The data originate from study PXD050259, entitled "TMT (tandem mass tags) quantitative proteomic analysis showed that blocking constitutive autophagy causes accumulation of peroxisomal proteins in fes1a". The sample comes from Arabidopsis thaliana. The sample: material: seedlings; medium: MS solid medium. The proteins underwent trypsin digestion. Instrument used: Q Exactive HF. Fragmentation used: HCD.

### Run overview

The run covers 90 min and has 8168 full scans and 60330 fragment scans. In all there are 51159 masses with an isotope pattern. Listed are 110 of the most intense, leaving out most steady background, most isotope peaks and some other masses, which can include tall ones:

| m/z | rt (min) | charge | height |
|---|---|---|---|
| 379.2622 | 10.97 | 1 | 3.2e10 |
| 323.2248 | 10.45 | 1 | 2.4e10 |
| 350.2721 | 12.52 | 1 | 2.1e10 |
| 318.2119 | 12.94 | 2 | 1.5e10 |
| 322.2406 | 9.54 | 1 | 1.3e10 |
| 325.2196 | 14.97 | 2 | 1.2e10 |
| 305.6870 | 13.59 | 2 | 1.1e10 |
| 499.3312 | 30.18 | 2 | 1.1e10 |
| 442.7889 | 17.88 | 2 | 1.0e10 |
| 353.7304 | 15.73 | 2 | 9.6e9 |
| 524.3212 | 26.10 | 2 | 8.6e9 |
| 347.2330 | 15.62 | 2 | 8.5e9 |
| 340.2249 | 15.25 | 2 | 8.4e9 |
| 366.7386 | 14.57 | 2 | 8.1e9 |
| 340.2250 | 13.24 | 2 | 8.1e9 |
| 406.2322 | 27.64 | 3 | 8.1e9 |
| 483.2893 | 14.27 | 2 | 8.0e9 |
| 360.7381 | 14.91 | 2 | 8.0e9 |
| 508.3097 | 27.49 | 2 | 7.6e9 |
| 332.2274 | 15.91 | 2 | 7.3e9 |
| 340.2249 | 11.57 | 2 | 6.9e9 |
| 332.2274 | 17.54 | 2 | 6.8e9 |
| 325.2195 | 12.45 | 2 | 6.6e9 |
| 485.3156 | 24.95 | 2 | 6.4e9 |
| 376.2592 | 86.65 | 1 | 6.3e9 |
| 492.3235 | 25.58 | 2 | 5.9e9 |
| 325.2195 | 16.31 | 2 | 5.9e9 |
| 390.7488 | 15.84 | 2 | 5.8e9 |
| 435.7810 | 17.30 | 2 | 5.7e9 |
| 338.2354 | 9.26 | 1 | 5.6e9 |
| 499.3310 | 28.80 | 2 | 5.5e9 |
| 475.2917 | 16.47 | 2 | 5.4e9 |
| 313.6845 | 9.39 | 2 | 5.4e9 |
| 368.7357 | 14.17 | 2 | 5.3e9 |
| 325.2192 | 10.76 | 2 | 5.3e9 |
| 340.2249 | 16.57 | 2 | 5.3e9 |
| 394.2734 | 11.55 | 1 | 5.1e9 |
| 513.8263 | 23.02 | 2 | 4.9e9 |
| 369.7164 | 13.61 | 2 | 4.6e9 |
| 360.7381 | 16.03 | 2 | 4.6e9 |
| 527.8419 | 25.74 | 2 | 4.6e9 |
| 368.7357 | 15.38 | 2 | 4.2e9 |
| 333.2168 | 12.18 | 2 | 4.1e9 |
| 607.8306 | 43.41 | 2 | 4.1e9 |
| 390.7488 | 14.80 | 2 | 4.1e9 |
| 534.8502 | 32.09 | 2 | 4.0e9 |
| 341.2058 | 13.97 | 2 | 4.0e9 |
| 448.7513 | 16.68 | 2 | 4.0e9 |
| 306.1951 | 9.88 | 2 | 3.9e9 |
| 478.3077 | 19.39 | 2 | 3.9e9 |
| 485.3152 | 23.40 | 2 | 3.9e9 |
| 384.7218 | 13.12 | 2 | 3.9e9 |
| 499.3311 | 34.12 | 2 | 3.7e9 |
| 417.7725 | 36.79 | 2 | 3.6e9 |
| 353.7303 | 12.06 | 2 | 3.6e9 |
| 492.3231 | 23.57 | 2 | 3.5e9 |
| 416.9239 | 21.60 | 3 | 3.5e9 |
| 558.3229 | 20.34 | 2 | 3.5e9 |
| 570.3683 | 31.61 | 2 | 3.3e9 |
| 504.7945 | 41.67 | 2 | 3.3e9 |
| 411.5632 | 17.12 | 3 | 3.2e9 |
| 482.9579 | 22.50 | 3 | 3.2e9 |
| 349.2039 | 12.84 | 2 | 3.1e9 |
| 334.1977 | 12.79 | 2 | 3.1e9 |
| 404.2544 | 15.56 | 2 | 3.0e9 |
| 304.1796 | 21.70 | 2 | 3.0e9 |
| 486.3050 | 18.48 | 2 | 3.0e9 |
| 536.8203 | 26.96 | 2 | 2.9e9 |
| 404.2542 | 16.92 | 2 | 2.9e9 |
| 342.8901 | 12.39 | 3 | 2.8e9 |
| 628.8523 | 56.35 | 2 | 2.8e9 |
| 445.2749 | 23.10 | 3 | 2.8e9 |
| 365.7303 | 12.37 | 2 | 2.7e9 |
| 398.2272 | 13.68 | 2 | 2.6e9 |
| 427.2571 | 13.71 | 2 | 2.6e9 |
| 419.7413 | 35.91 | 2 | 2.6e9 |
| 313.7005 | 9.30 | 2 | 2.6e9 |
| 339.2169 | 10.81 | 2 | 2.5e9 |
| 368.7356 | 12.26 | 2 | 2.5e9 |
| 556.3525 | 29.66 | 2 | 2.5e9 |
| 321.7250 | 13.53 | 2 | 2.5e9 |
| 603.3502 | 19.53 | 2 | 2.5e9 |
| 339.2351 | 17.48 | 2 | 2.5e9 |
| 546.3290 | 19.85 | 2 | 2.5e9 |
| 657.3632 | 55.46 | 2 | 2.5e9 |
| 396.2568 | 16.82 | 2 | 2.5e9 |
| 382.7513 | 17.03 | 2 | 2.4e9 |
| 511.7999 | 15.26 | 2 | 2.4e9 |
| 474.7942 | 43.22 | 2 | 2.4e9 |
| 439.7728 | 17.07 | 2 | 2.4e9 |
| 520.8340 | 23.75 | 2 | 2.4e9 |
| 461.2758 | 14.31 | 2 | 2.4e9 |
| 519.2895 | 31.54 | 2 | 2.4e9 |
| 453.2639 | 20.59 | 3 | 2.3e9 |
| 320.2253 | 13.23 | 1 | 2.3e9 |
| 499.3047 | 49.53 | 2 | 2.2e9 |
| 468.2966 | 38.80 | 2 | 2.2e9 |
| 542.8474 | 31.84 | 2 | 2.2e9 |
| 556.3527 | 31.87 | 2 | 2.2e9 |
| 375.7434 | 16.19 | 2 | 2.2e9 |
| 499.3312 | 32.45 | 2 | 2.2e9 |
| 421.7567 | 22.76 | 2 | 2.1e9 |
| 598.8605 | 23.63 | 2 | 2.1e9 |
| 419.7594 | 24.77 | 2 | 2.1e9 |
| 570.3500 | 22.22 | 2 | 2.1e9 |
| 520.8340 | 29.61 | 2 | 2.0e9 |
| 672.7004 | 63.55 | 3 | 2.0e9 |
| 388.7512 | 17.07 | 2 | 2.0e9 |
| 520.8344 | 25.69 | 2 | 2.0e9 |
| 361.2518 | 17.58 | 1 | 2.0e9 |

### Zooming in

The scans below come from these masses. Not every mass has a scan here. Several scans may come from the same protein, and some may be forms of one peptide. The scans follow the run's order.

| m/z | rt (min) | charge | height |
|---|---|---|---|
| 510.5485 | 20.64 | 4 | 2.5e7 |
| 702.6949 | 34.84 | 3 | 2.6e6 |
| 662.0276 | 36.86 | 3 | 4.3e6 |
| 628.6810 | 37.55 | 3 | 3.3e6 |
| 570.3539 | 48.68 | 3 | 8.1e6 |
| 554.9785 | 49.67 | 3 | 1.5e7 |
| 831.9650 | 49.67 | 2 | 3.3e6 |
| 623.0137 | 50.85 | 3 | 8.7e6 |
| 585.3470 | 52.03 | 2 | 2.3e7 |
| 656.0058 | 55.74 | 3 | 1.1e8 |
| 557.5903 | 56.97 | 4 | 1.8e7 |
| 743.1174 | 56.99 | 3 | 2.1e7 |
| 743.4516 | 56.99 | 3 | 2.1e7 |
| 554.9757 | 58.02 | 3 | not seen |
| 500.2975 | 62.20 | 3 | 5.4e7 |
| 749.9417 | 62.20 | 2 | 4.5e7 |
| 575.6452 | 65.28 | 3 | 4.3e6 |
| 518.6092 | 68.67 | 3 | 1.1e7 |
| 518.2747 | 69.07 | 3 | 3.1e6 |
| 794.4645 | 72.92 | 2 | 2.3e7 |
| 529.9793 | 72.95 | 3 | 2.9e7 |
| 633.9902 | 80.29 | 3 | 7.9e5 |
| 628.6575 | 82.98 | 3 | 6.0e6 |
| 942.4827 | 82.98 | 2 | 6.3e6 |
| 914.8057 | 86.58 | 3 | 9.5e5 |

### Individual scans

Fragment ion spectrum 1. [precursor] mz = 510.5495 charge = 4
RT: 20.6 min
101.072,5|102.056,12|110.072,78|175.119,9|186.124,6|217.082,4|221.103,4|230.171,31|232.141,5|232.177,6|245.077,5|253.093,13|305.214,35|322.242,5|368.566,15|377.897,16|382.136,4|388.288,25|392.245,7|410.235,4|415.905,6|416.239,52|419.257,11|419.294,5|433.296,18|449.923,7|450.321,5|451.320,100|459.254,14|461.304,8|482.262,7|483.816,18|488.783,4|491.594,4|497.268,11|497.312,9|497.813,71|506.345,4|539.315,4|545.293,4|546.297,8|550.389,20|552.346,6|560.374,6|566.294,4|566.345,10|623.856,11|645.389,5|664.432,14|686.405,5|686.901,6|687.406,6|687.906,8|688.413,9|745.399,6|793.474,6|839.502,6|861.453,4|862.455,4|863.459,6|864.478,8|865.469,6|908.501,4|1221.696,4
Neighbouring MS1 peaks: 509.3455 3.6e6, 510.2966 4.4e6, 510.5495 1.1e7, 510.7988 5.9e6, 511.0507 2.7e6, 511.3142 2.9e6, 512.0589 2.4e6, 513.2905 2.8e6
Interpretation: (tmtpro)-QK(tmtpro)EHDENVK(tmtpro) [99%]
Source protein: Delta(24)-sterol reductase (DIM, Q39085)
Ion assignments: 451.320 is y1, 550.389 is y2, 664.432 is y3, 793.474 is y4, 908.501 is y5, 433.296 is b2^2, 497.813 is b3^2, 566.345 is b4^2, 377.897 is b4^3, 623.856 is b5^2, 416.239 is b5^3, 459.254 is b6^3, 745.399 is b7^2, 497.268 is b7^3, 217.082 is int. DE-CO, 245.077 is int. DE, 253.093 is int. HD, 382.136 is int. EHD, 101.072 is imm. Q, 102.056 is imm. E, 110.072 is imm. H, 305.214 is whole tag

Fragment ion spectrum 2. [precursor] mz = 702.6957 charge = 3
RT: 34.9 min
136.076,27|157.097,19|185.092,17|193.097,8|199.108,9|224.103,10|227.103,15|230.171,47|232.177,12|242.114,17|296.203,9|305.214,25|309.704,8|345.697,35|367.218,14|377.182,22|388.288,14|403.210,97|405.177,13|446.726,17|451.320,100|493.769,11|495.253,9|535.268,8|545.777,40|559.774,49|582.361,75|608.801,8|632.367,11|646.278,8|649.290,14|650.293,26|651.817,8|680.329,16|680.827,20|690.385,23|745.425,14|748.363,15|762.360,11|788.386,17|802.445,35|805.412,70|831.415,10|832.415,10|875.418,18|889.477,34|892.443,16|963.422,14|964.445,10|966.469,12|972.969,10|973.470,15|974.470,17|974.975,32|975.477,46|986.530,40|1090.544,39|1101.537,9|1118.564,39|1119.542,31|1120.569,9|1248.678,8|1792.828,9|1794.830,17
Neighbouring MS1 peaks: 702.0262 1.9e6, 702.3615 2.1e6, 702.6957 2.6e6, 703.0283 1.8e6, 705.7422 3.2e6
Interpretation: (tmtpro)-RNDDSPEPSGYMK(tmtpro) as its M+2 isotope [99%]
Source protein: Bet v I/Major latex protein domain-containing protein (At4g23680, A0A178V4S8)
Ion assignments: 451.320 is y1, 582.361 is y2, 745.425 is y3, 802.445 is y4, 889.477 is y5, 986.530 is y6, 493.769 is y6^2, 690.385 is b3, 345.697 is b3^2, 805.412 is b4, 403.210 is b4^2, 892.443 is b5, 446.726 is b5^2, 495.253 is b6^2, 559.774 is b7^2, 651.817 is b9^2, 680.329 is b10^2, 788.386 is b4-NH3, 875.418 is b5-NH3, 157.097 is int. SP-CO, 185.092 is int. SP, 199.108 is int. PE-CO, 224.103 is int. PSG-H2O, 227.103 is int. PE, 242.114 is int. PSG, 405.177 is int. PSGY, 136.076 is imm. Y, 305.214 is whole tag, 680.827 is b10^2 13C

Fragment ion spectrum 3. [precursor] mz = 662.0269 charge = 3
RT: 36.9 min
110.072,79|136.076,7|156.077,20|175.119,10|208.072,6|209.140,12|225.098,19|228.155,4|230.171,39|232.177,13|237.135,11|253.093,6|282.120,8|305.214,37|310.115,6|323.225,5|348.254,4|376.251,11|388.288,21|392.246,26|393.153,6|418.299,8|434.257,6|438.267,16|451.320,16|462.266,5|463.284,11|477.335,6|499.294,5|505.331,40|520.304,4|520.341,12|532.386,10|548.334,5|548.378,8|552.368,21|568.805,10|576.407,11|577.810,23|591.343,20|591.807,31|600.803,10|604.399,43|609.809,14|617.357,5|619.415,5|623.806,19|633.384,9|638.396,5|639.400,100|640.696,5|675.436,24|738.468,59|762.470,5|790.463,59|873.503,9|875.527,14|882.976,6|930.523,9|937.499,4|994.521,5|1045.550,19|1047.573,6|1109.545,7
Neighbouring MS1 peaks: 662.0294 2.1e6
Interpretation: (tmtpro)-SLVADM(ox)GN(deam)HVSK(tmtpro)T [99%]
Source protein: Bet v I/Major latex protein domain-containing protein (At4g23680, A0A178V4S8)
Ion assignments: 552.368 is y2, 639.400 is y3, 738.468 is y4, 875.527 is y5, 438.267 is y5^2, 1047.573 is y7, 392.246 is b1, 505.331 is b2, 604.399 is b3, 675.436 is b4, 790.463 is b5, 937.499 is b6, 994.521 is b7, 1109.545 is b8, 623.806 is b9^2, 873.503 is b6-CH4SO, 930.523 is b7-CH4SO, 1045.550 is b8-CH4SO, 477.335 is a2, 576.407 is a3, 762.470 is a5, 640.696 is precursor-CH4SO^3, 209.140 is int. HV-CO, 225.098 is int. N(deam)H-CO, 237.135 is int. HV, 253.093 is int. N(deam)H, 310.115 is int. GN(deam)H, 520.341 is int. SK(tmtpro), 110.072 is imm. H, 305.214 is whole tag

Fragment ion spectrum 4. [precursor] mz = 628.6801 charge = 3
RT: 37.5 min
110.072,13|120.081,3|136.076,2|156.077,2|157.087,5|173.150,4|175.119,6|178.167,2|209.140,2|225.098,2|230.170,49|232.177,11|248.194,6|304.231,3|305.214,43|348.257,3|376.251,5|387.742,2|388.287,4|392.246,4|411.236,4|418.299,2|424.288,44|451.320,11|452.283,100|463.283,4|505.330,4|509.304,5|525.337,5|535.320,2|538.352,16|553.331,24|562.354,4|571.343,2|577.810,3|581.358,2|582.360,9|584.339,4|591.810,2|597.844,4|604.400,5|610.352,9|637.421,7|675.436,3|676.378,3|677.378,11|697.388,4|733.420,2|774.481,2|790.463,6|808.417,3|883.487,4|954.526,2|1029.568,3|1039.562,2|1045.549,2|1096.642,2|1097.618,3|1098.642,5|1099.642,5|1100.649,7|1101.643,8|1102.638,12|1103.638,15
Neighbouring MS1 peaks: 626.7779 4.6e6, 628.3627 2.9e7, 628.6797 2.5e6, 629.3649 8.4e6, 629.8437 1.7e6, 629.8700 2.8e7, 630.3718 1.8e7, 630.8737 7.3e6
Interpretation: (tmtpro)-SLVADM(ox)GN(deam)HVSK(tmtpro) as its M+1 isotope [80%]; or (tmtpro)-SLVADM(ox)GNHVSK(tmtpro) as its M+2 isotope [10%]
A deamidated peptide is hard to tell from a heavier isotope of the unmodified one.
Source protein: Bet v I/Major latex protein domain-containing protein (At4g23680, A0A178V4S8)
Ion assignments (best match): 451.320 is y1, 538.352 is y2, 637.421 is y3, 774.481 is y4, 387.742 is y4^2, 392.246 is b1, 505.330 is b2, 604.400 is b3, 675.436 is b4, 790.463 is b5, 1029.568 is y7-CH4SO, 1045.549 is b8-CH4SO, 110.072 is imm. H, 305.214 is whole tag

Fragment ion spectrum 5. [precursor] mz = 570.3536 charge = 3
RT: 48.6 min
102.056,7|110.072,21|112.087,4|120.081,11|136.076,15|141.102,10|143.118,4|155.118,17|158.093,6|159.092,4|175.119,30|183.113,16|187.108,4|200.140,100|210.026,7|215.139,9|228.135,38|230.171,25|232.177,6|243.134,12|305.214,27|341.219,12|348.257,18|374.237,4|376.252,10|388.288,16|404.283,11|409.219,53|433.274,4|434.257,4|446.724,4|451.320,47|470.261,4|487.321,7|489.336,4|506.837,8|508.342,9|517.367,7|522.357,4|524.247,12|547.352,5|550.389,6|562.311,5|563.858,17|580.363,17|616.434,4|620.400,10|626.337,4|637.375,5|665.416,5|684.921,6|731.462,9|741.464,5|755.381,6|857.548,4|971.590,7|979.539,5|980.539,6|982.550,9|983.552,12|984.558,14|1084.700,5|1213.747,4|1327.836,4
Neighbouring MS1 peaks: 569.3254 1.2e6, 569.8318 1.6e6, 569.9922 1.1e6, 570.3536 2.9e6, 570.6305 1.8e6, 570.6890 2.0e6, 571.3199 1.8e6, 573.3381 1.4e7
Interpretation: NILEINK(tmtpro)EK(tmtpro) [99%]
Source protein: Delta(24)-sterol reductase (DIM, Q39085)
Ion assignments: 451.320 is y1, 580.363 is y2, 506.837 is y3^2, 563.858 is y4^2, 620.400 is y5^2, 684.921 is y6^2, 741.464 is y7^2, 228.135 is b2, 341.219 is b3, 470.261 is b4, 200.140 is a2, 102.056 is imm. E, 305.214 is whole tag

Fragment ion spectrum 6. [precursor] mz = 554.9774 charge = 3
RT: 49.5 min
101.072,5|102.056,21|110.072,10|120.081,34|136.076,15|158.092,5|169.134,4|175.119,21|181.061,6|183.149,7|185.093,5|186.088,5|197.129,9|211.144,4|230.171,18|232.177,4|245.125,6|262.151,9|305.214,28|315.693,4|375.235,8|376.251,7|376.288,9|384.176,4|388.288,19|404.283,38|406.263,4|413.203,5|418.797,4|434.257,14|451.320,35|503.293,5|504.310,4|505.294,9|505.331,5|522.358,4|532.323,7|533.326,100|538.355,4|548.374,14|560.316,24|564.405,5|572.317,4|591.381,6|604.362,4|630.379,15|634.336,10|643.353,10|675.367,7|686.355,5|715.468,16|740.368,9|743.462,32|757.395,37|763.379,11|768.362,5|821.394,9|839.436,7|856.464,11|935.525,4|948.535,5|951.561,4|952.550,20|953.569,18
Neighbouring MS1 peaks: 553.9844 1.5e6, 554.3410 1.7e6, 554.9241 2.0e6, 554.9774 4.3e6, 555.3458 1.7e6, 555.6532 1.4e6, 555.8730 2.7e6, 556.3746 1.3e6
Interpretation: (tmtpro)-VEPLVNM(ox)GQISR [99%]
Source protein: Delta(24)-sterol reductase (DIM, Q39085)
Ion assignments: 175.119 is y1, 262.151 is y2, 375.235 is y3, 503.293 is y4, 560.316 is y5, 821.394 is y7, 404.283 is b1, 533.326 is b2, 630.379 is b3, 743.462 is b4, 158.092 is y1-NH3, 245.125 is y2-NH3, 643.353 is y6-CH4SO, 757.395 is y7-CH4SO, 856.464 is y8-CH4SO, 376.288 is a1, 505.331 is a2, 715.468 is a4, 101.072 is imm. Q, 102.056 is imm. E, 305.214 is whole tag

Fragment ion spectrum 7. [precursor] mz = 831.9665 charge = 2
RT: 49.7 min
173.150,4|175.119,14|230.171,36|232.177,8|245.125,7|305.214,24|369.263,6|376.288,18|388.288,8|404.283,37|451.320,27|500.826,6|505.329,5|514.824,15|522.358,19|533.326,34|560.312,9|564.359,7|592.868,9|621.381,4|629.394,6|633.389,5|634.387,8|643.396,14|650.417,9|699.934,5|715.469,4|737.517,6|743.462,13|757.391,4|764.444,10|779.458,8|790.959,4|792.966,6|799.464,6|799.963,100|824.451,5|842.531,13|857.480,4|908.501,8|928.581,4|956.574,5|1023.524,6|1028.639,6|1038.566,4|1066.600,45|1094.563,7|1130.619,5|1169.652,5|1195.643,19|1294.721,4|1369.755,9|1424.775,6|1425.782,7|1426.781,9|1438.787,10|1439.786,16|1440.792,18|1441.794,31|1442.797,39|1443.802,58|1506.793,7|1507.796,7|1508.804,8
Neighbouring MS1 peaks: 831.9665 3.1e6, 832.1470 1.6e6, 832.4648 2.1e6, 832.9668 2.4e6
Same neutral mass as scan 6, in a different charge state and at about the same time. Recurring here: that scan's b1, b2, b4, y1 and y5.
Interpretation: (tmtpro)-VEPLVNM(ox)GQISR [99%]
Source protein: Delta(24)-sterol reductase (DIM, Q39085)
Ion assignments: 175.119 is y1, 560.312 is y5, 404.283 is b1, 533.326 is b2, 743.462 is b4, 842.531 is b5, 956.574 is b6, 245.125 is y2-NH3, 757.391 is y7-CH4SO, 1066.600 is y10-CH4SO, 1195.643 is y11-CH4SO, 376.288 is a1, 505.329 is a2, 715.469 is a4, 928.581 is a6, 799.963 is precursor-CH4SO^2, 305.214 is whole tag

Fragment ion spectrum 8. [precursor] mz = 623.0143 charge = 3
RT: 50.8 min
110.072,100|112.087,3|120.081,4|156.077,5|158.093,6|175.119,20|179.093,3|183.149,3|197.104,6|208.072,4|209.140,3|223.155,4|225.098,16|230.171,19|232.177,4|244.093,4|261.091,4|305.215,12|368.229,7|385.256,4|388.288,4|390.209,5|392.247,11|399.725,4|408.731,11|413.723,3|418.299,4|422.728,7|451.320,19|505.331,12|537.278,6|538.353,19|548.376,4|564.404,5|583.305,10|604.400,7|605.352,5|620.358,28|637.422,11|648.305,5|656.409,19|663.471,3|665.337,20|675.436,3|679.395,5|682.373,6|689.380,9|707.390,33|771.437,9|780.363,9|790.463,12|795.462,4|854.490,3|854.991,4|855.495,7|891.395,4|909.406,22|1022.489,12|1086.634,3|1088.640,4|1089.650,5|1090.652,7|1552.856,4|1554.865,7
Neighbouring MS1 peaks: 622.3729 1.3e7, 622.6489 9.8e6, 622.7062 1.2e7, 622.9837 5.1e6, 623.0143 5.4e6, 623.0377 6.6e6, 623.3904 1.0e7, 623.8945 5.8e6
Against scan 3, the neutral mass is about 117.04 Da lighter. Shared peaks include scan 3's b1, b2, b3, b4 and b5.
Interpretation: (tmtpro)-SLVADMGN(deam)HVSK(tmtpro) [85%]; or (tmtpro)-SLVADMGNHVSK(tmtpro) as its M+1 isotope [10%]
A deamidated peptide is hard to tell from a heavier isotope of the unmodified one.
Source protein: Bet v I/Major latex protein domain-containing protein (At4g23680, A0A178V4S8)
Ion assignments (best match): 451.320 is y1, 538.353 is y2, 637.422 is y3, 392.247 is b1, 505.331 is b2, 604.400 is b3, 675.436 is b4, 790.463 is b5, 110.072 is imm. H, 305.215 is whole tag

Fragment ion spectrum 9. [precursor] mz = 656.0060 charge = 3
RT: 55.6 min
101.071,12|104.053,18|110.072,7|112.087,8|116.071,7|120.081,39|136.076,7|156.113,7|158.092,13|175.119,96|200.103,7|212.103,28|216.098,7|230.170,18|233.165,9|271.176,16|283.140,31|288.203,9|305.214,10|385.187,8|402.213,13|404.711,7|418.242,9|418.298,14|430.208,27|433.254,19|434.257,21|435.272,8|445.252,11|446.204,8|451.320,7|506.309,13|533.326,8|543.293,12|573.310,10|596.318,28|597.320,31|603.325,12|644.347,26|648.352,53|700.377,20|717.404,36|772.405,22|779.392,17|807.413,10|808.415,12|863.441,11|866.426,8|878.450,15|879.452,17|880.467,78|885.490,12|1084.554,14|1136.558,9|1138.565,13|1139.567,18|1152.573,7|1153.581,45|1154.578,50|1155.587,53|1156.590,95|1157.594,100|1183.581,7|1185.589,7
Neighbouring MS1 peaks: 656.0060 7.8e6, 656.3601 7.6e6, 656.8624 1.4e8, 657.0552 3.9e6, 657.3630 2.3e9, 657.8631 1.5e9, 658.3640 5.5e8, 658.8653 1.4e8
Interpretation: (tmtpro)-IDDMSSQLQAQAAQR [99%]
Source protein: Nascent polypeptide-associated complex subunit alpha-like protein 4 (At4g10480, Q9SZY1)
Ion assignments: 175.119 is y1, 445.252 is y4, 573.310 is y5, 644.347 is y6, 772.405 is y7, 885.490 is y8, 418.298 is b1, 533.326 is b2, 648.352 is b3, 779.392 is b4, 866.426 is b5, 158.092 is y1-NH3, 101.071 is imm. Q, 104.053 is imm. M, 112.087 is imm. R-NH3, 305.214 is whole tag

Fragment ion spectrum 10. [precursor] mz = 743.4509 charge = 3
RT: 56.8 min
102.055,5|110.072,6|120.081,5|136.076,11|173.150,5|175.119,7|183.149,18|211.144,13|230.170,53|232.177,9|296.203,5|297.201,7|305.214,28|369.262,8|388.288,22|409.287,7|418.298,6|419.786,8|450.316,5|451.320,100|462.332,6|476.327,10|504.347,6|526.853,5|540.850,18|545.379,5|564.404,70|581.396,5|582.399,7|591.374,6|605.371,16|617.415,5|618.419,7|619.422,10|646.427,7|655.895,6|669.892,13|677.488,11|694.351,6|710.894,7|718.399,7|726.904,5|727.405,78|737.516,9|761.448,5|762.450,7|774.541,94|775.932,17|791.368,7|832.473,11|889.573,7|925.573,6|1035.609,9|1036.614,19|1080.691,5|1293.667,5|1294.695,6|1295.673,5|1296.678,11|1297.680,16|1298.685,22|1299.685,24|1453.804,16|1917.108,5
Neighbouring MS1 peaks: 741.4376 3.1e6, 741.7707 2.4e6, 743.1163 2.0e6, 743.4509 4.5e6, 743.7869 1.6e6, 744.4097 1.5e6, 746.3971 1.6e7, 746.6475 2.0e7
Interpretation: (tmtpro)-K(tmtpro)TLEEEDPIIK(tmtpro) as its M+1 isotope [99%]
Source protein: MD-2-related lipid-recognition protein 3 (ML3, Q9FF98)
Ion assignments: 451.320 is y1, 564.404 is y2, 677.488 is y3, 774.541 is y4, 889.573 is y5, 737.516 is b1, 369.262 is b1^2, 419.786 is b2^2, 476.327 is b3^2, 1080.691 is b4, 540.850 is b4^2, 605.371 is b5^2, 669.892 is b6^2, 1453.804 is b7, 727.405 is b7^2, 775.932 is b8^2, 832.473 is b9^2, 718.399 is b7-H2O^2, 183.149 is int. PI-CO, 211.144 is int. PI, 102.055 is imm. E, 305.214 is whole tag

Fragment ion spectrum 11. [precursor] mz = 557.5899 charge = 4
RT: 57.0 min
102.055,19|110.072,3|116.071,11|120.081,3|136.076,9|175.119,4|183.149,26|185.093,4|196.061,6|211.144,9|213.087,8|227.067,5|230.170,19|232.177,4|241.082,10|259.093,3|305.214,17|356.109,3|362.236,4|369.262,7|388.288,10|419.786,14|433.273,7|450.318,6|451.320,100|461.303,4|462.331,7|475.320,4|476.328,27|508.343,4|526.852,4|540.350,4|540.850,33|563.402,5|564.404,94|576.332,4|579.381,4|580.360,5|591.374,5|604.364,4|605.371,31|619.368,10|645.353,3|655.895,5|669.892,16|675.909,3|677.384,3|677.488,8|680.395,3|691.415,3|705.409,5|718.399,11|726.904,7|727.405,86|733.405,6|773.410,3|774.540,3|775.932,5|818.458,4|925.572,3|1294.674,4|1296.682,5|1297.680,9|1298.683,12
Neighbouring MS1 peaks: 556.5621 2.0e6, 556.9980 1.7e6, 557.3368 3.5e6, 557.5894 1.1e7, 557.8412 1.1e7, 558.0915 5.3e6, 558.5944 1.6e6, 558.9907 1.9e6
Interpretation: (tmtpro)-K(tmtpro)TLEEEDPIIK(tmtpro) [99%]
Source protein: MD-2-related lipid-recognition protein 3 (ML3, Q9FF98)
Ion assignments: 451.320 is y1, 564.404 is y2, 677.488 is y3, 774.540 is y4, 369.262 is b1^2, 419.786 is b2^2, 476.328 is b3^2, 540.850 is b4^2, 605.371 is b5^2, 669.892 is b6^2, 727.405 is b7^2, 775.932 is b8^2, 718.399 is b7-H2O^2, 183.149 is int. PI-CO, 185.093 is int. DP-CO, 211.144 is int. PI, 213.087 is int. DP, 241.082 is int. EE-H2O, 259.093 is int. EE, 102.055 is imm. E, 305.214 is whole tag

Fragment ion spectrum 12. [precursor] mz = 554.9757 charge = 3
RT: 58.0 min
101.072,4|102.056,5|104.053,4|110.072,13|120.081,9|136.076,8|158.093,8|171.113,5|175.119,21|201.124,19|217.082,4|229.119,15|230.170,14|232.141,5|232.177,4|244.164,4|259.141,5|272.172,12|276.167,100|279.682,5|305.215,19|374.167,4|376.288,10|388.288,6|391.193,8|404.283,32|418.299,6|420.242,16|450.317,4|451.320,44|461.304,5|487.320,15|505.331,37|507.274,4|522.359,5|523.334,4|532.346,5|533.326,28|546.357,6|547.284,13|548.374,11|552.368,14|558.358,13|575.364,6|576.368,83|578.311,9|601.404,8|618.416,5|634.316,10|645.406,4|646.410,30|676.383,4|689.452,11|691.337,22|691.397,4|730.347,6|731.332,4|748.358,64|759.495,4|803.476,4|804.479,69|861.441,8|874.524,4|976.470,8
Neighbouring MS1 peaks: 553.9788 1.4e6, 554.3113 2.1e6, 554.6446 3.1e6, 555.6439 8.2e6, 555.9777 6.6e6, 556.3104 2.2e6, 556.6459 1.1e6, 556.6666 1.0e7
Interpretation: none found

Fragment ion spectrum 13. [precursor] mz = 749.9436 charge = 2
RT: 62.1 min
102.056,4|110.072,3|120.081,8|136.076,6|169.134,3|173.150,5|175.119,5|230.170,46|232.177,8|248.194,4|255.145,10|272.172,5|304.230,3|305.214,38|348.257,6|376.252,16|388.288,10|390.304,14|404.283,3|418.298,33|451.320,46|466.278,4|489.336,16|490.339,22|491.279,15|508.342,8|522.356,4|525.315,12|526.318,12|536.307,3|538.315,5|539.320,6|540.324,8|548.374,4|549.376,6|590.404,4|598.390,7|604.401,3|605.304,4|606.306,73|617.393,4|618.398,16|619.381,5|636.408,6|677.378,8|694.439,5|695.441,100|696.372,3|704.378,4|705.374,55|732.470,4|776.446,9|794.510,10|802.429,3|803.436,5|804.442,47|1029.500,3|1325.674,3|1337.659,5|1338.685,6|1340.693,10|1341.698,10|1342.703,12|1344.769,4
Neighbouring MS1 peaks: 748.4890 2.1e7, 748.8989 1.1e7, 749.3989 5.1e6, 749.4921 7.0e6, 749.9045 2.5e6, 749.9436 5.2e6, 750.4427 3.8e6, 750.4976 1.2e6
Interpretation: (tmtpro)-ADDVVPFK(tmtpro) [99%]
Source protein: Phospholipase/carboxylesterase/thioesterase domain-containing protein (C24_LOCUS22692, A0A5S9Y6D6)
Ion assignments: 451.320 is y1, 598.390 is y2, 695.441 is y3, 794.510 is y4, 376.252 is b1, 491.279 is b2, 606.306 is b3, 705.374 is b4, 804.442 is b5, 348.257 is a1, 677.378 is a4, 776.446 is a5, 120.081 is imm. F, 305.214 is whole tag

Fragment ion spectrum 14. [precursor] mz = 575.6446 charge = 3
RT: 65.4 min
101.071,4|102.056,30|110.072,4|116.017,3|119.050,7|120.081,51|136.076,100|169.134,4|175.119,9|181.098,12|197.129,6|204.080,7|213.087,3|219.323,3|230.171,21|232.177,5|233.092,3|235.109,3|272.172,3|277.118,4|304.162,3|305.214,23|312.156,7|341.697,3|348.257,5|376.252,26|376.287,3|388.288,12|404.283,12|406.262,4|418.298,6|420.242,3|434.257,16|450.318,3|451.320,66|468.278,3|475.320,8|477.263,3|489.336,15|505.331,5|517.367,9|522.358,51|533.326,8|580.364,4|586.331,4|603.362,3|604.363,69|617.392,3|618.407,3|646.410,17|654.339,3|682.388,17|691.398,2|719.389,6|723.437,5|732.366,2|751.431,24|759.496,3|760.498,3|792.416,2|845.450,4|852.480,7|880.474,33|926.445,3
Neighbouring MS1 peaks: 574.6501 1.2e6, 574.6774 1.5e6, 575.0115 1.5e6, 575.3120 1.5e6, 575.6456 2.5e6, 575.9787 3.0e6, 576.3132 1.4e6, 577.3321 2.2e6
Interpretation: (tmtpro)-AIDFEYC(cam)AK(tmtpro) [99%]
Source protein: MD-2-related lipid-recognition protein 3 (ML3, Q9FF98)
Ion assignments: 451.320 is y1, 522.358 is y2, 682.388 is y3, 341.697 is y3^2, 845.450 is y4, 376.252 is b1, 489.336 is b2, 604.363 is b3, 751.431 is b4, 880.474 is b5, 505.331 is y2-NH3, 348.257 is a1, 723.437 is a4, 852.480 is a5, 277.118 is int. FE, 102.056 is imm. E, 120.081 is imm. F, 136.076 is imm. Y, 305.214 is whole tag

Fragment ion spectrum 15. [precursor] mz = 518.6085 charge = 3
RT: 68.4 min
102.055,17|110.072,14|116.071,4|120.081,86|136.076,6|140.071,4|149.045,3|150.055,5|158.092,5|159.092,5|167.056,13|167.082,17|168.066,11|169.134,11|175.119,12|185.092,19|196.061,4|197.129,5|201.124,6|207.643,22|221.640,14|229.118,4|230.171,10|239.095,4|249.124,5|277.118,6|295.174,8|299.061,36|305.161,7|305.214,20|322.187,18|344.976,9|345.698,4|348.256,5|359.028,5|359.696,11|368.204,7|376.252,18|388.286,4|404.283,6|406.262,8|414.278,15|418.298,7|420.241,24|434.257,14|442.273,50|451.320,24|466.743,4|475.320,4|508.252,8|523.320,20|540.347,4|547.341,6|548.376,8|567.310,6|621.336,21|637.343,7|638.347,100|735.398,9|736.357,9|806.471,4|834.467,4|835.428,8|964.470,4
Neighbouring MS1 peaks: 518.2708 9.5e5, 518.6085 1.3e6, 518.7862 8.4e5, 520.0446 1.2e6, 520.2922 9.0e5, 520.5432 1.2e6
Interpretation: (tmtpro)-HFEVDLGEFR as its M+1 isotope [99%]
Source protein: Delta(24)-sterol reductase (DIM, Q39085)
Ion assignments: 175.119 is y1, 322.187 is y2, 508.252 is y4, 621.336 is y5, 736.357 is y6, 835.428 is y7, 964.470 is y8, 442.273 is b1, 221.640 is b1^2, 295.174 is b2^2, 359.696 is b3^2, 466.743 is b5^2, 158.092 is y1-NH3, 305.161 is y2-NH3, 414.278 is a1, 102.055 is imm. E, 110.072 is imm. H, 120.081 is imm. F, 305.214 is whole tag

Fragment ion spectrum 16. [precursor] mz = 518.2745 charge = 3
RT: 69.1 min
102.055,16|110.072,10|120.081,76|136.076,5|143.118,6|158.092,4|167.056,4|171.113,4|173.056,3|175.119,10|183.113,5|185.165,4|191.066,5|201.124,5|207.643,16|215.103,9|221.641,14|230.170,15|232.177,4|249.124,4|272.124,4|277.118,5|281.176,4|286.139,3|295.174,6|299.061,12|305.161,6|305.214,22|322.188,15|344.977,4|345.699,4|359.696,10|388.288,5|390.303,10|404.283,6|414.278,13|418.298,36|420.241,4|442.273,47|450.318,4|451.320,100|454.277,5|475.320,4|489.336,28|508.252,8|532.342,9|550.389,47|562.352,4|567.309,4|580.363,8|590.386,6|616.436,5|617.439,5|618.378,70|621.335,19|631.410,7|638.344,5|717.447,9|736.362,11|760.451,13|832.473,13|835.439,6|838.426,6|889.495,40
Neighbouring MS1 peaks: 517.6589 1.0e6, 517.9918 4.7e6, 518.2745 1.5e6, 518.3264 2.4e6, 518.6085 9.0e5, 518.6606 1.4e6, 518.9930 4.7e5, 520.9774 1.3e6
Interpretation: (tmtpro)-HFEVDLGEFR [99%]
Source protein: Delta(24)-sterol reductase (DIM, Q39085)
Ion assignments: 175.119 is y1, 322.188 is y2, 508.252 is y4, 621.335 is y5, 736.362 is y6, 835.439 is y7, 442.273 is b1, 221.641 is b1^2, 295.174 is b2^2, 359.696 is b3^2, 158.092 is y1-NH3, 305.161 is y2-NH3, 414.278 is a1, 286.139 is int. DLG, 102.055 is imm. E, 110.072 is imm. H, 120.081 is imm. F, 305.214 is whole tag

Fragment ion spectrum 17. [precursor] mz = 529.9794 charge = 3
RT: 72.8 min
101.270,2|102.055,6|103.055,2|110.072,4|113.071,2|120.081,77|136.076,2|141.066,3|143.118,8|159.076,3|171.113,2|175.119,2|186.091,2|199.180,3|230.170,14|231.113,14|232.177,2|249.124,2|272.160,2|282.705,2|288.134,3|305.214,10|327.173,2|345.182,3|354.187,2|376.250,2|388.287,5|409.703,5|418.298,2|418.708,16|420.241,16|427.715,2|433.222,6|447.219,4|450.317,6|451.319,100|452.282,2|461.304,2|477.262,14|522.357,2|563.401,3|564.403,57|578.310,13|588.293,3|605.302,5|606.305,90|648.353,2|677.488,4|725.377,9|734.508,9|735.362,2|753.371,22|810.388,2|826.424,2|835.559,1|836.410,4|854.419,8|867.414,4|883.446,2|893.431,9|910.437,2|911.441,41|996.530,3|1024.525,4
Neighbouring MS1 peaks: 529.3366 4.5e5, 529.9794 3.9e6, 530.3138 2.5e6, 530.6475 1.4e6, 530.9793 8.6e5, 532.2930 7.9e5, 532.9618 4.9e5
Interpretation: (tmtpro)-DGEFTGLLK(tmtpro) [99%]
Source protein: MD-2-related lipid-recognition protein 3 (ML3, Q9FF98)
Ion assignments: 451.319 is y1, 564.403 is y2, 282.705 is y2^2, 677.488 is y3, 734.508 is y4, 835.559 is y5, 420.241 is b1, 477.262 is b2, 606.305 is b3, 753.371 is b4, 854.419 is b5, 911.441 is b6, 1024.525 is b7, 588.293 is b3-H2O, 735.362 is b4-H2O, 836.410 is b5-H2O, 893.431 is b6-H2O, 578.310 is a3, 725.377 is a4, 826.424 is a5, 883.446 is a6, 996.530 is a7, 141.066 is int. TG-H2O, 143.118 is int. GL-CO, 159.076 is int. TG, 171.113 is int. GL, 231.113 is int. FT-H2O, 249.124 is int. FT, 272.160 is int. TGL, 102.055 is imm. E, 120.081 is imm. F, 305.214 is whole tag

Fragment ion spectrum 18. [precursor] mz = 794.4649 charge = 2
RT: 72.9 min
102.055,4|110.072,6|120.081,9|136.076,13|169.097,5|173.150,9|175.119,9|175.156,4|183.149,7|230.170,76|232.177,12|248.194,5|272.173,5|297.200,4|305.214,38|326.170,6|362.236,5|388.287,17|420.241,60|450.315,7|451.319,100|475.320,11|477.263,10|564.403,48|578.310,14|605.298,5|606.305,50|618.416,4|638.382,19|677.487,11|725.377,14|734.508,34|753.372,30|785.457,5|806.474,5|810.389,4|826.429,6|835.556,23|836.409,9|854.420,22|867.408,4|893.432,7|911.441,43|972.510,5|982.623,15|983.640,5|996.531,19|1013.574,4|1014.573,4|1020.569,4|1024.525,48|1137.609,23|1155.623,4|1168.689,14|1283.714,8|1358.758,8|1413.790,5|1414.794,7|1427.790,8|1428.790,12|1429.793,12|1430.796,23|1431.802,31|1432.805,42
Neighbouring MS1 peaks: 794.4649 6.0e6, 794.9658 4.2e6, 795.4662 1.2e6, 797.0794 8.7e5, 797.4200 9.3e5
The same neutral mass as scan 17, at another charge and at about the same time. The peaks in common include scan 17's b5, b6, b7, y1, y2, y3, y4 and y5.
Interpretation: (tmtpro)-DGEFTGLLK(tmtpro) [99%]
Source protein: MD-2-related lipid-recognition protein 3 (ML3, Q9FF98)
Ion assignments: 451.319 is y1, 564.403 is y2, 677.487 is y3, 734.508 is y4, 835.556 is y5, 982.623 is y6, 1168.689 is y8, 420.241 is b1, 477.263 is b2, 606.305 is b3, 753.372 is b4, 854.420 is b5, 911.441 is b6, 1024.525 is b7, 1137.609 is b8, 836.409 is b5-H2O, 893.432 is b6-H2O, 578.310 is a3, 725.377 is a4, 826.429 is a5, 996.531 is a7, 785.457 is precursor-H2O^2, 102.055 is imm. E, 120.081 is imm. F, 305.214 is whole tag

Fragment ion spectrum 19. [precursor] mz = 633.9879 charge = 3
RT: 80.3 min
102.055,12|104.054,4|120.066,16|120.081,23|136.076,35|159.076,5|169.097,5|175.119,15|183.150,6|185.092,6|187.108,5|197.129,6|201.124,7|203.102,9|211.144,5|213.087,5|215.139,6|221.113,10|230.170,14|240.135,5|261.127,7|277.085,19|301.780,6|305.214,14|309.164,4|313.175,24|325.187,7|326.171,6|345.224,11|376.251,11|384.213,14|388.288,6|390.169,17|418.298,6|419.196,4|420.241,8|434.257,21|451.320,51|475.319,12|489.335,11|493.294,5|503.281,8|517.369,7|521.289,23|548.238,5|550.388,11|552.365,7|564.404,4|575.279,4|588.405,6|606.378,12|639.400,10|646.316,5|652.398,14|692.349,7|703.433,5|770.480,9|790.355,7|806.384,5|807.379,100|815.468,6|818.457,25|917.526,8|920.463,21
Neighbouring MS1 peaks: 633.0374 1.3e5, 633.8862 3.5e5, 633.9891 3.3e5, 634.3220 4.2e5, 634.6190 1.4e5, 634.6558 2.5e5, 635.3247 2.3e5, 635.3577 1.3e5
Interpretation: (tmtpro)-ESNGDIVSAIM(ox)ELTT [99%]
Source protein: Nascent polypeptide-associated complex subunit alpha-like protein 4 (At4g10480, Q9SZY1)
Ion assignments: 120.066 is y1, 221.113 is y2, 434.257 is b1, 521.289 is b2, 692.349 is b4, 807.379 is b5, 920.463 is b6, 102.055 is y1-H2O, 203.102 is y2-H2O, 503.281 is b2-H2O, 790.355 is b5-NH3, 493.294 is a2, 390.169 is int. IM(ox)E, 419.196 is int. SAIM(ox), 104.054 is imm. M, 305.214 is whole tag

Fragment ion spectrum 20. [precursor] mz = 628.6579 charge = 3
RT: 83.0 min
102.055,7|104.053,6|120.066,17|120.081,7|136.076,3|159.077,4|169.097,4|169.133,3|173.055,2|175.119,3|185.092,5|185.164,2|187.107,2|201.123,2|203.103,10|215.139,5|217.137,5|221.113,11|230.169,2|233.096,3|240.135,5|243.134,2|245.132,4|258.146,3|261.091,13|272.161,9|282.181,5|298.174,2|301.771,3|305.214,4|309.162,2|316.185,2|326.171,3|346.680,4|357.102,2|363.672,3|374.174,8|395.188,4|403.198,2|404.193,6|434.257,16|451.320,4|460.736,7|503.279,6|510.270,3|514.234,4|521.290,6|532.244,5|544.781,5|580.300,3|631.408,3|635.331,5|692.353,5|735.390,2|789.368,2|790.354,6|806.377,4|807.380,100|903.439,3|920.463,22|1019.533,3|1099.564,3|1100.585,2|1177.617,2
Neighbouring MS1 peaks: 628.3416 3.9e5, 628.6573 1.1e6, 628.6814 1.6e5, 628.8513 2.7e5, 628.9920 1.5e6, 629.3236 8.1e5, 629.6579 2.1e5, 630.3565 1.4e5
Compared with scan 19, the neutral mass is about 15.99 Da lighter. Recurring here: scan 19's b1, b2, b4, b5, b6, y1 and y2.
Interpretation: (tmtpro)-ESNGDIVSAIMELTT [99%]
Source protein: Nascent polypeptide-associated complex subunit alpha-like protein 4 (At4g10480, Q9SZY1)
Ion assignments: 120.066 is y1, 221.113 is y2, 434.257 is b1, 521.290 is b2, 635.331 is b3, 692.353 is b4, 807.380 is b5, 920.463 is b6, 1019.533 is b7, 102.055 is y1-H2O, 203.103 is y2-H2O, 316.185 is y3-H2O, 503.279 is b2-H2O, 789.368 is b5-H2O, 790.354 is b5-NH3, 903.439 is b6-NH3, 159.077 is int. SA, 169.097 is int. VS-H2O, 173.055 is int. GD, 187.107 is int. VS, 215.139 is int. LT, 217.137 is int. IM-CO, 233.096 is int. ME-CO, 240.135 is int. VSA-H2O, 243.134 is int. EL, 245.132 is int. IM, 258.146 is int. VSA, 261.091 is int. ME, 272.161 is int. SAI, 374.174 is int. IME, 403.198 is int. SAIM, 104.053 is imm. M, 305.214 is whole tag

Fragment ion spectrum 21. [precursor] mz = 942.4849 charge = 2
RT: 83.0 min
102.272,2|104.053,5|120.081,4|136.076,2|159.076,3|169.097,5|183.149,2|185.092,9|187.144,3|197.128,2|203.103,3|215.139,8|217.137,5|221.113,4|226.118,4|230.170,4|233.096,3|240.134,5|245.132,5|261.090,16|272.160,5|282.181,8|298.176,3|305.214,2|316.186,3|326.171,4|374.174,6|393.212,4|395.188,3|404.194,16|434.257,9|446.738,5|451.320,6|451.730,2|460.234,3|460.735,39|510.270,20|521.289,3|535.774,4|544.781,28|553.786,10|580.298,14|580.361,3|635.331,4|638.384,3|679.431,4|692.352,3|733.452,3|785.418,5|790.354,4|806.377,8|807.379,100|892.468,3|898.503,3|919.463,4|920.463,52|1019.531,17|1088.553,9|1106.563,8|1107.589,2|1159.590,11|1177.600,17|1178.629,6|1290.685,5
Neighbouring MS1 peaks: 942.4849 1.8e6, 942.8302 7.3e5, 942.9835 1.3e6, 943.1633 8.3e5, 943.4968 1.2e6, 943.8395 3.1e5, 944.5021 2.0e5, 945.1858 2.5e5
Same neutral mass as scan 20, in a different charge state and at about the same time. Shared peaks include scan 20's b1, b2, b3, b4, b5, b6, b7 and y2.
Interpretation: (tmtpro)-ESNGDIVSAIMELTT [99%]
Source protein: Nascent polypeptide-associated complex subunit alpha-like protein 4 (At4g10480, Q9SZY1)
Ion assignments: 221.113 is y2, 434.257 is b1, 521.289 is b2, 635.331 is b3, 692.352 is b4, 807.379 is b5, 920.463 is b6, 1019.531 is b7, 1106.563 is b8, 1177.600 is b9, 1290.685 is b10, 203.103 is y2-H2O, 316.186 is y3-H2O, 790.354 is b5-NH3, 1088.553 is b8-H2O, 1159.590 is b9-H2O, 892.468 is a6, 159.076 is int. SA, 187.144 is int. LT-CO, 197.128 is int. LT-H2O, 215.139 is int. LT, 217.137 is int. IM-CO, 233.096 is int. ME-CO, 245.132 is int. IM, 261.090 is int. ME, 272.160 is int. SAI, 374.174 is int. IME, 104.053 is imm. M, 305.214 is whole tag

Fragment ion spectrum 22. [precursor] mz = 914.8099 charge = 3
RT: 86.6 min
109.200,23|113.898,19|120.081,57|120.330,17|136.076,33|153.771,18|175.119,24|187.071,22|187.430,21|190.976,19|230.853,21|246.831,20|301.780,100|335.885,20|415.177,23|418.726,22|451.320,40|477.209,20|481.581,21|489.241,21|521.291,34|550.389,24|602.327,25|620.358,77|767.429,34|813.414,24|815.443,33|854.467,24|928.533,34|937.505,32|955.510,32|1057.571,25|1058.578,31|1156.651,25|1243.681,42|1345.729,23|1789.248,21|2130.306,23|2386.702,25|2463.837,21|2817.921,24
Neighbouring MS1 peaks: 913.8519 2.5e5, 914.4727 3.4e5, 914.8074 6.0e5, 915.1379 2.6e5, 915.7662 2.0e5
Interpretation: unassigned

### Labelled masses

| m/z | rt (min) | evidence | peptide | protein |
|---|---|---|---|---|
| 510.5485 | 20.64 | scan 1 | (tmtpro)-QK(tmtpro)EHDENVK(tmtpro) | DIM |
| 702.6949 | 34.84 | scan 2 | (tmtpro)-RNDDSPEPSGYMK(tmtpro) as its M+2 isotope | Bet v I/Major latex protein domain-containing protein (A0A178V4S8) |
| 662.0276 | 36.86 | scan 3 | (tmtpro)-SLVADM(ox)GN(deam)HVSK(tmtpro)T | Bet v I/Major latex protein domain-containing protein (A0A178V4S8) |
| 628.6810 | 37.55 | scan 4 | (tmtpro)-SLVADM(ox)GN(deam)HVSK(tmtpro) as its M+1 isotope (uncertain) | Bet v I/Major latex protein domain-containing protein (A0A178V4S8) |
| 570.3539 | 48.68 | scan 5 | NILEINK(tmtpro)EK(tmtpro) | DIM |
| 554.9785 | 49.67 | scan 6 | (tmtpro)-VEPLVNM(ox)GQISR | DIM |
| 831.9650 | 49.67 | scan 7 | (tmtpro)-VEPLVNM(ox)GQISR | DIM |
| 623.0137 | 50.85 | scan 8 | (tmtpro)-SLVADMGN(deam)HVSK(tmtpro) | Bet v I/Major latex protein domain-containing protein (A0A178V4S8) |
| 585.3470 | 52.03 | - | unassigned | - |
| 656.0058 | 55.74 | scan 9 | (tmtpro)-IDDMSSQLQAQAAQR | At4g10480 |
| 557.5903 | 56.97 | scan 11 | (tmtpro)-K(tmtpro)TLEEEDPIIK(tmtpro) | ML3 |
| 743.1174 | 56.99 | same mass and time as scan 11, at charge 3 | (tmtpro)-K(tmtpro)TLEEEDPIIK(tmtpro) | ML3 |
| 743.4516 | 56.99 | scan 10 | (tmtpro)-K(tmtpro)TLEEEDPIIK(tmtpro) as its M+1 isotope | ML3 |
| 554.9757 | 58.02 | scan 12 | unassigned | - |
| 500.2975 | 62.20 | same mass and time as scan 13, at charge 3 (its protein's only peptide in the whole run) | (tmtpro)-ADDVVPFK(tmtpro) | Phospholipase/carboxylesterase/thioesterase domain-containing protein (A0A5S9Y6D6) (rests on one peptide) |
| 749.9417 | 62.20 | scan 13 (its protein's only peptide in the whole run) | (tmtpro)-ADDVVPFK(tmtpro) | Phospholipase/carboxylesterase/thioesterase domain-containing protein (A0A5S9Y6D6) (rests on one peptide) |
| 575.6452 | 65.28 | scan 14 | (tmtpro)-AIDFEYC(cam)AK(tmtpro) | ML3 |
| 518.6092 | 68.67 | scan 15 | (tmtpro)-HFEVDLGEFR as its M+1 isotope | DIM |
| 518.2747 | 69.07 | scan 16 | (tmtpro)-HFEVDLGEFR | DIM |
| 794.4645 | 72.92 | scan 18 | (tmtpro)-DGEFTGLLK(tmtpro) | ML3 |
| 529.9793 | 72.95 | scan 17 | (tmtpro)-DGEFTGLLK(tmtpro) | ML3 |
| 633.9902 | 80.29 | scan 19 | (tmtpro)-ESNGDIVSAIM(ox)ELTT | At4g10480 |
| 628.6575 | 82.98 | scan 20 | (tmtpro)-ESNGDIVSAIMELTT | At4g10480 |
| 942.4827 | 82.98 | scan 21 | (tmtpro)-ESNGDIVSAIMELTT | At4g10480 |
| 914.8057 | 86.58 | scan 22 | unassigned | - |

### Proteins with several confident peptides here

- Scans 1, 5, 6, 7, 15 and 16: 4 peptides of Delta(24)-sterol reductase (DIM, Q39085). These scans cover residues 60-68, 107-125 and 130-141 of its 561 residues.
- Scans 2, 3, 4 and 8: 3 peptides of Bet v I/Major latex protein domain-containing protein (At4g23680, A0A178V4S8). These scans cover residues 123-135 and 139-151 of its 151 residues.
- Scans 9, 19, 20 and 21: 2 peptides of Nascent polypeptide-associated complex subunit alpha-like protein 4 (At4g10480, Q9SZY1). These scans cover residues 123-137 and 198-212 of its 212 residues.
- Scans 10, 11, 14, 17 and 18: 3 peptides of MD-2-related lipid-recognition protein 3 (ML3, Q9FF98). These scans cover residues 25-33, 82-90 and 137-147 of its 164 residues.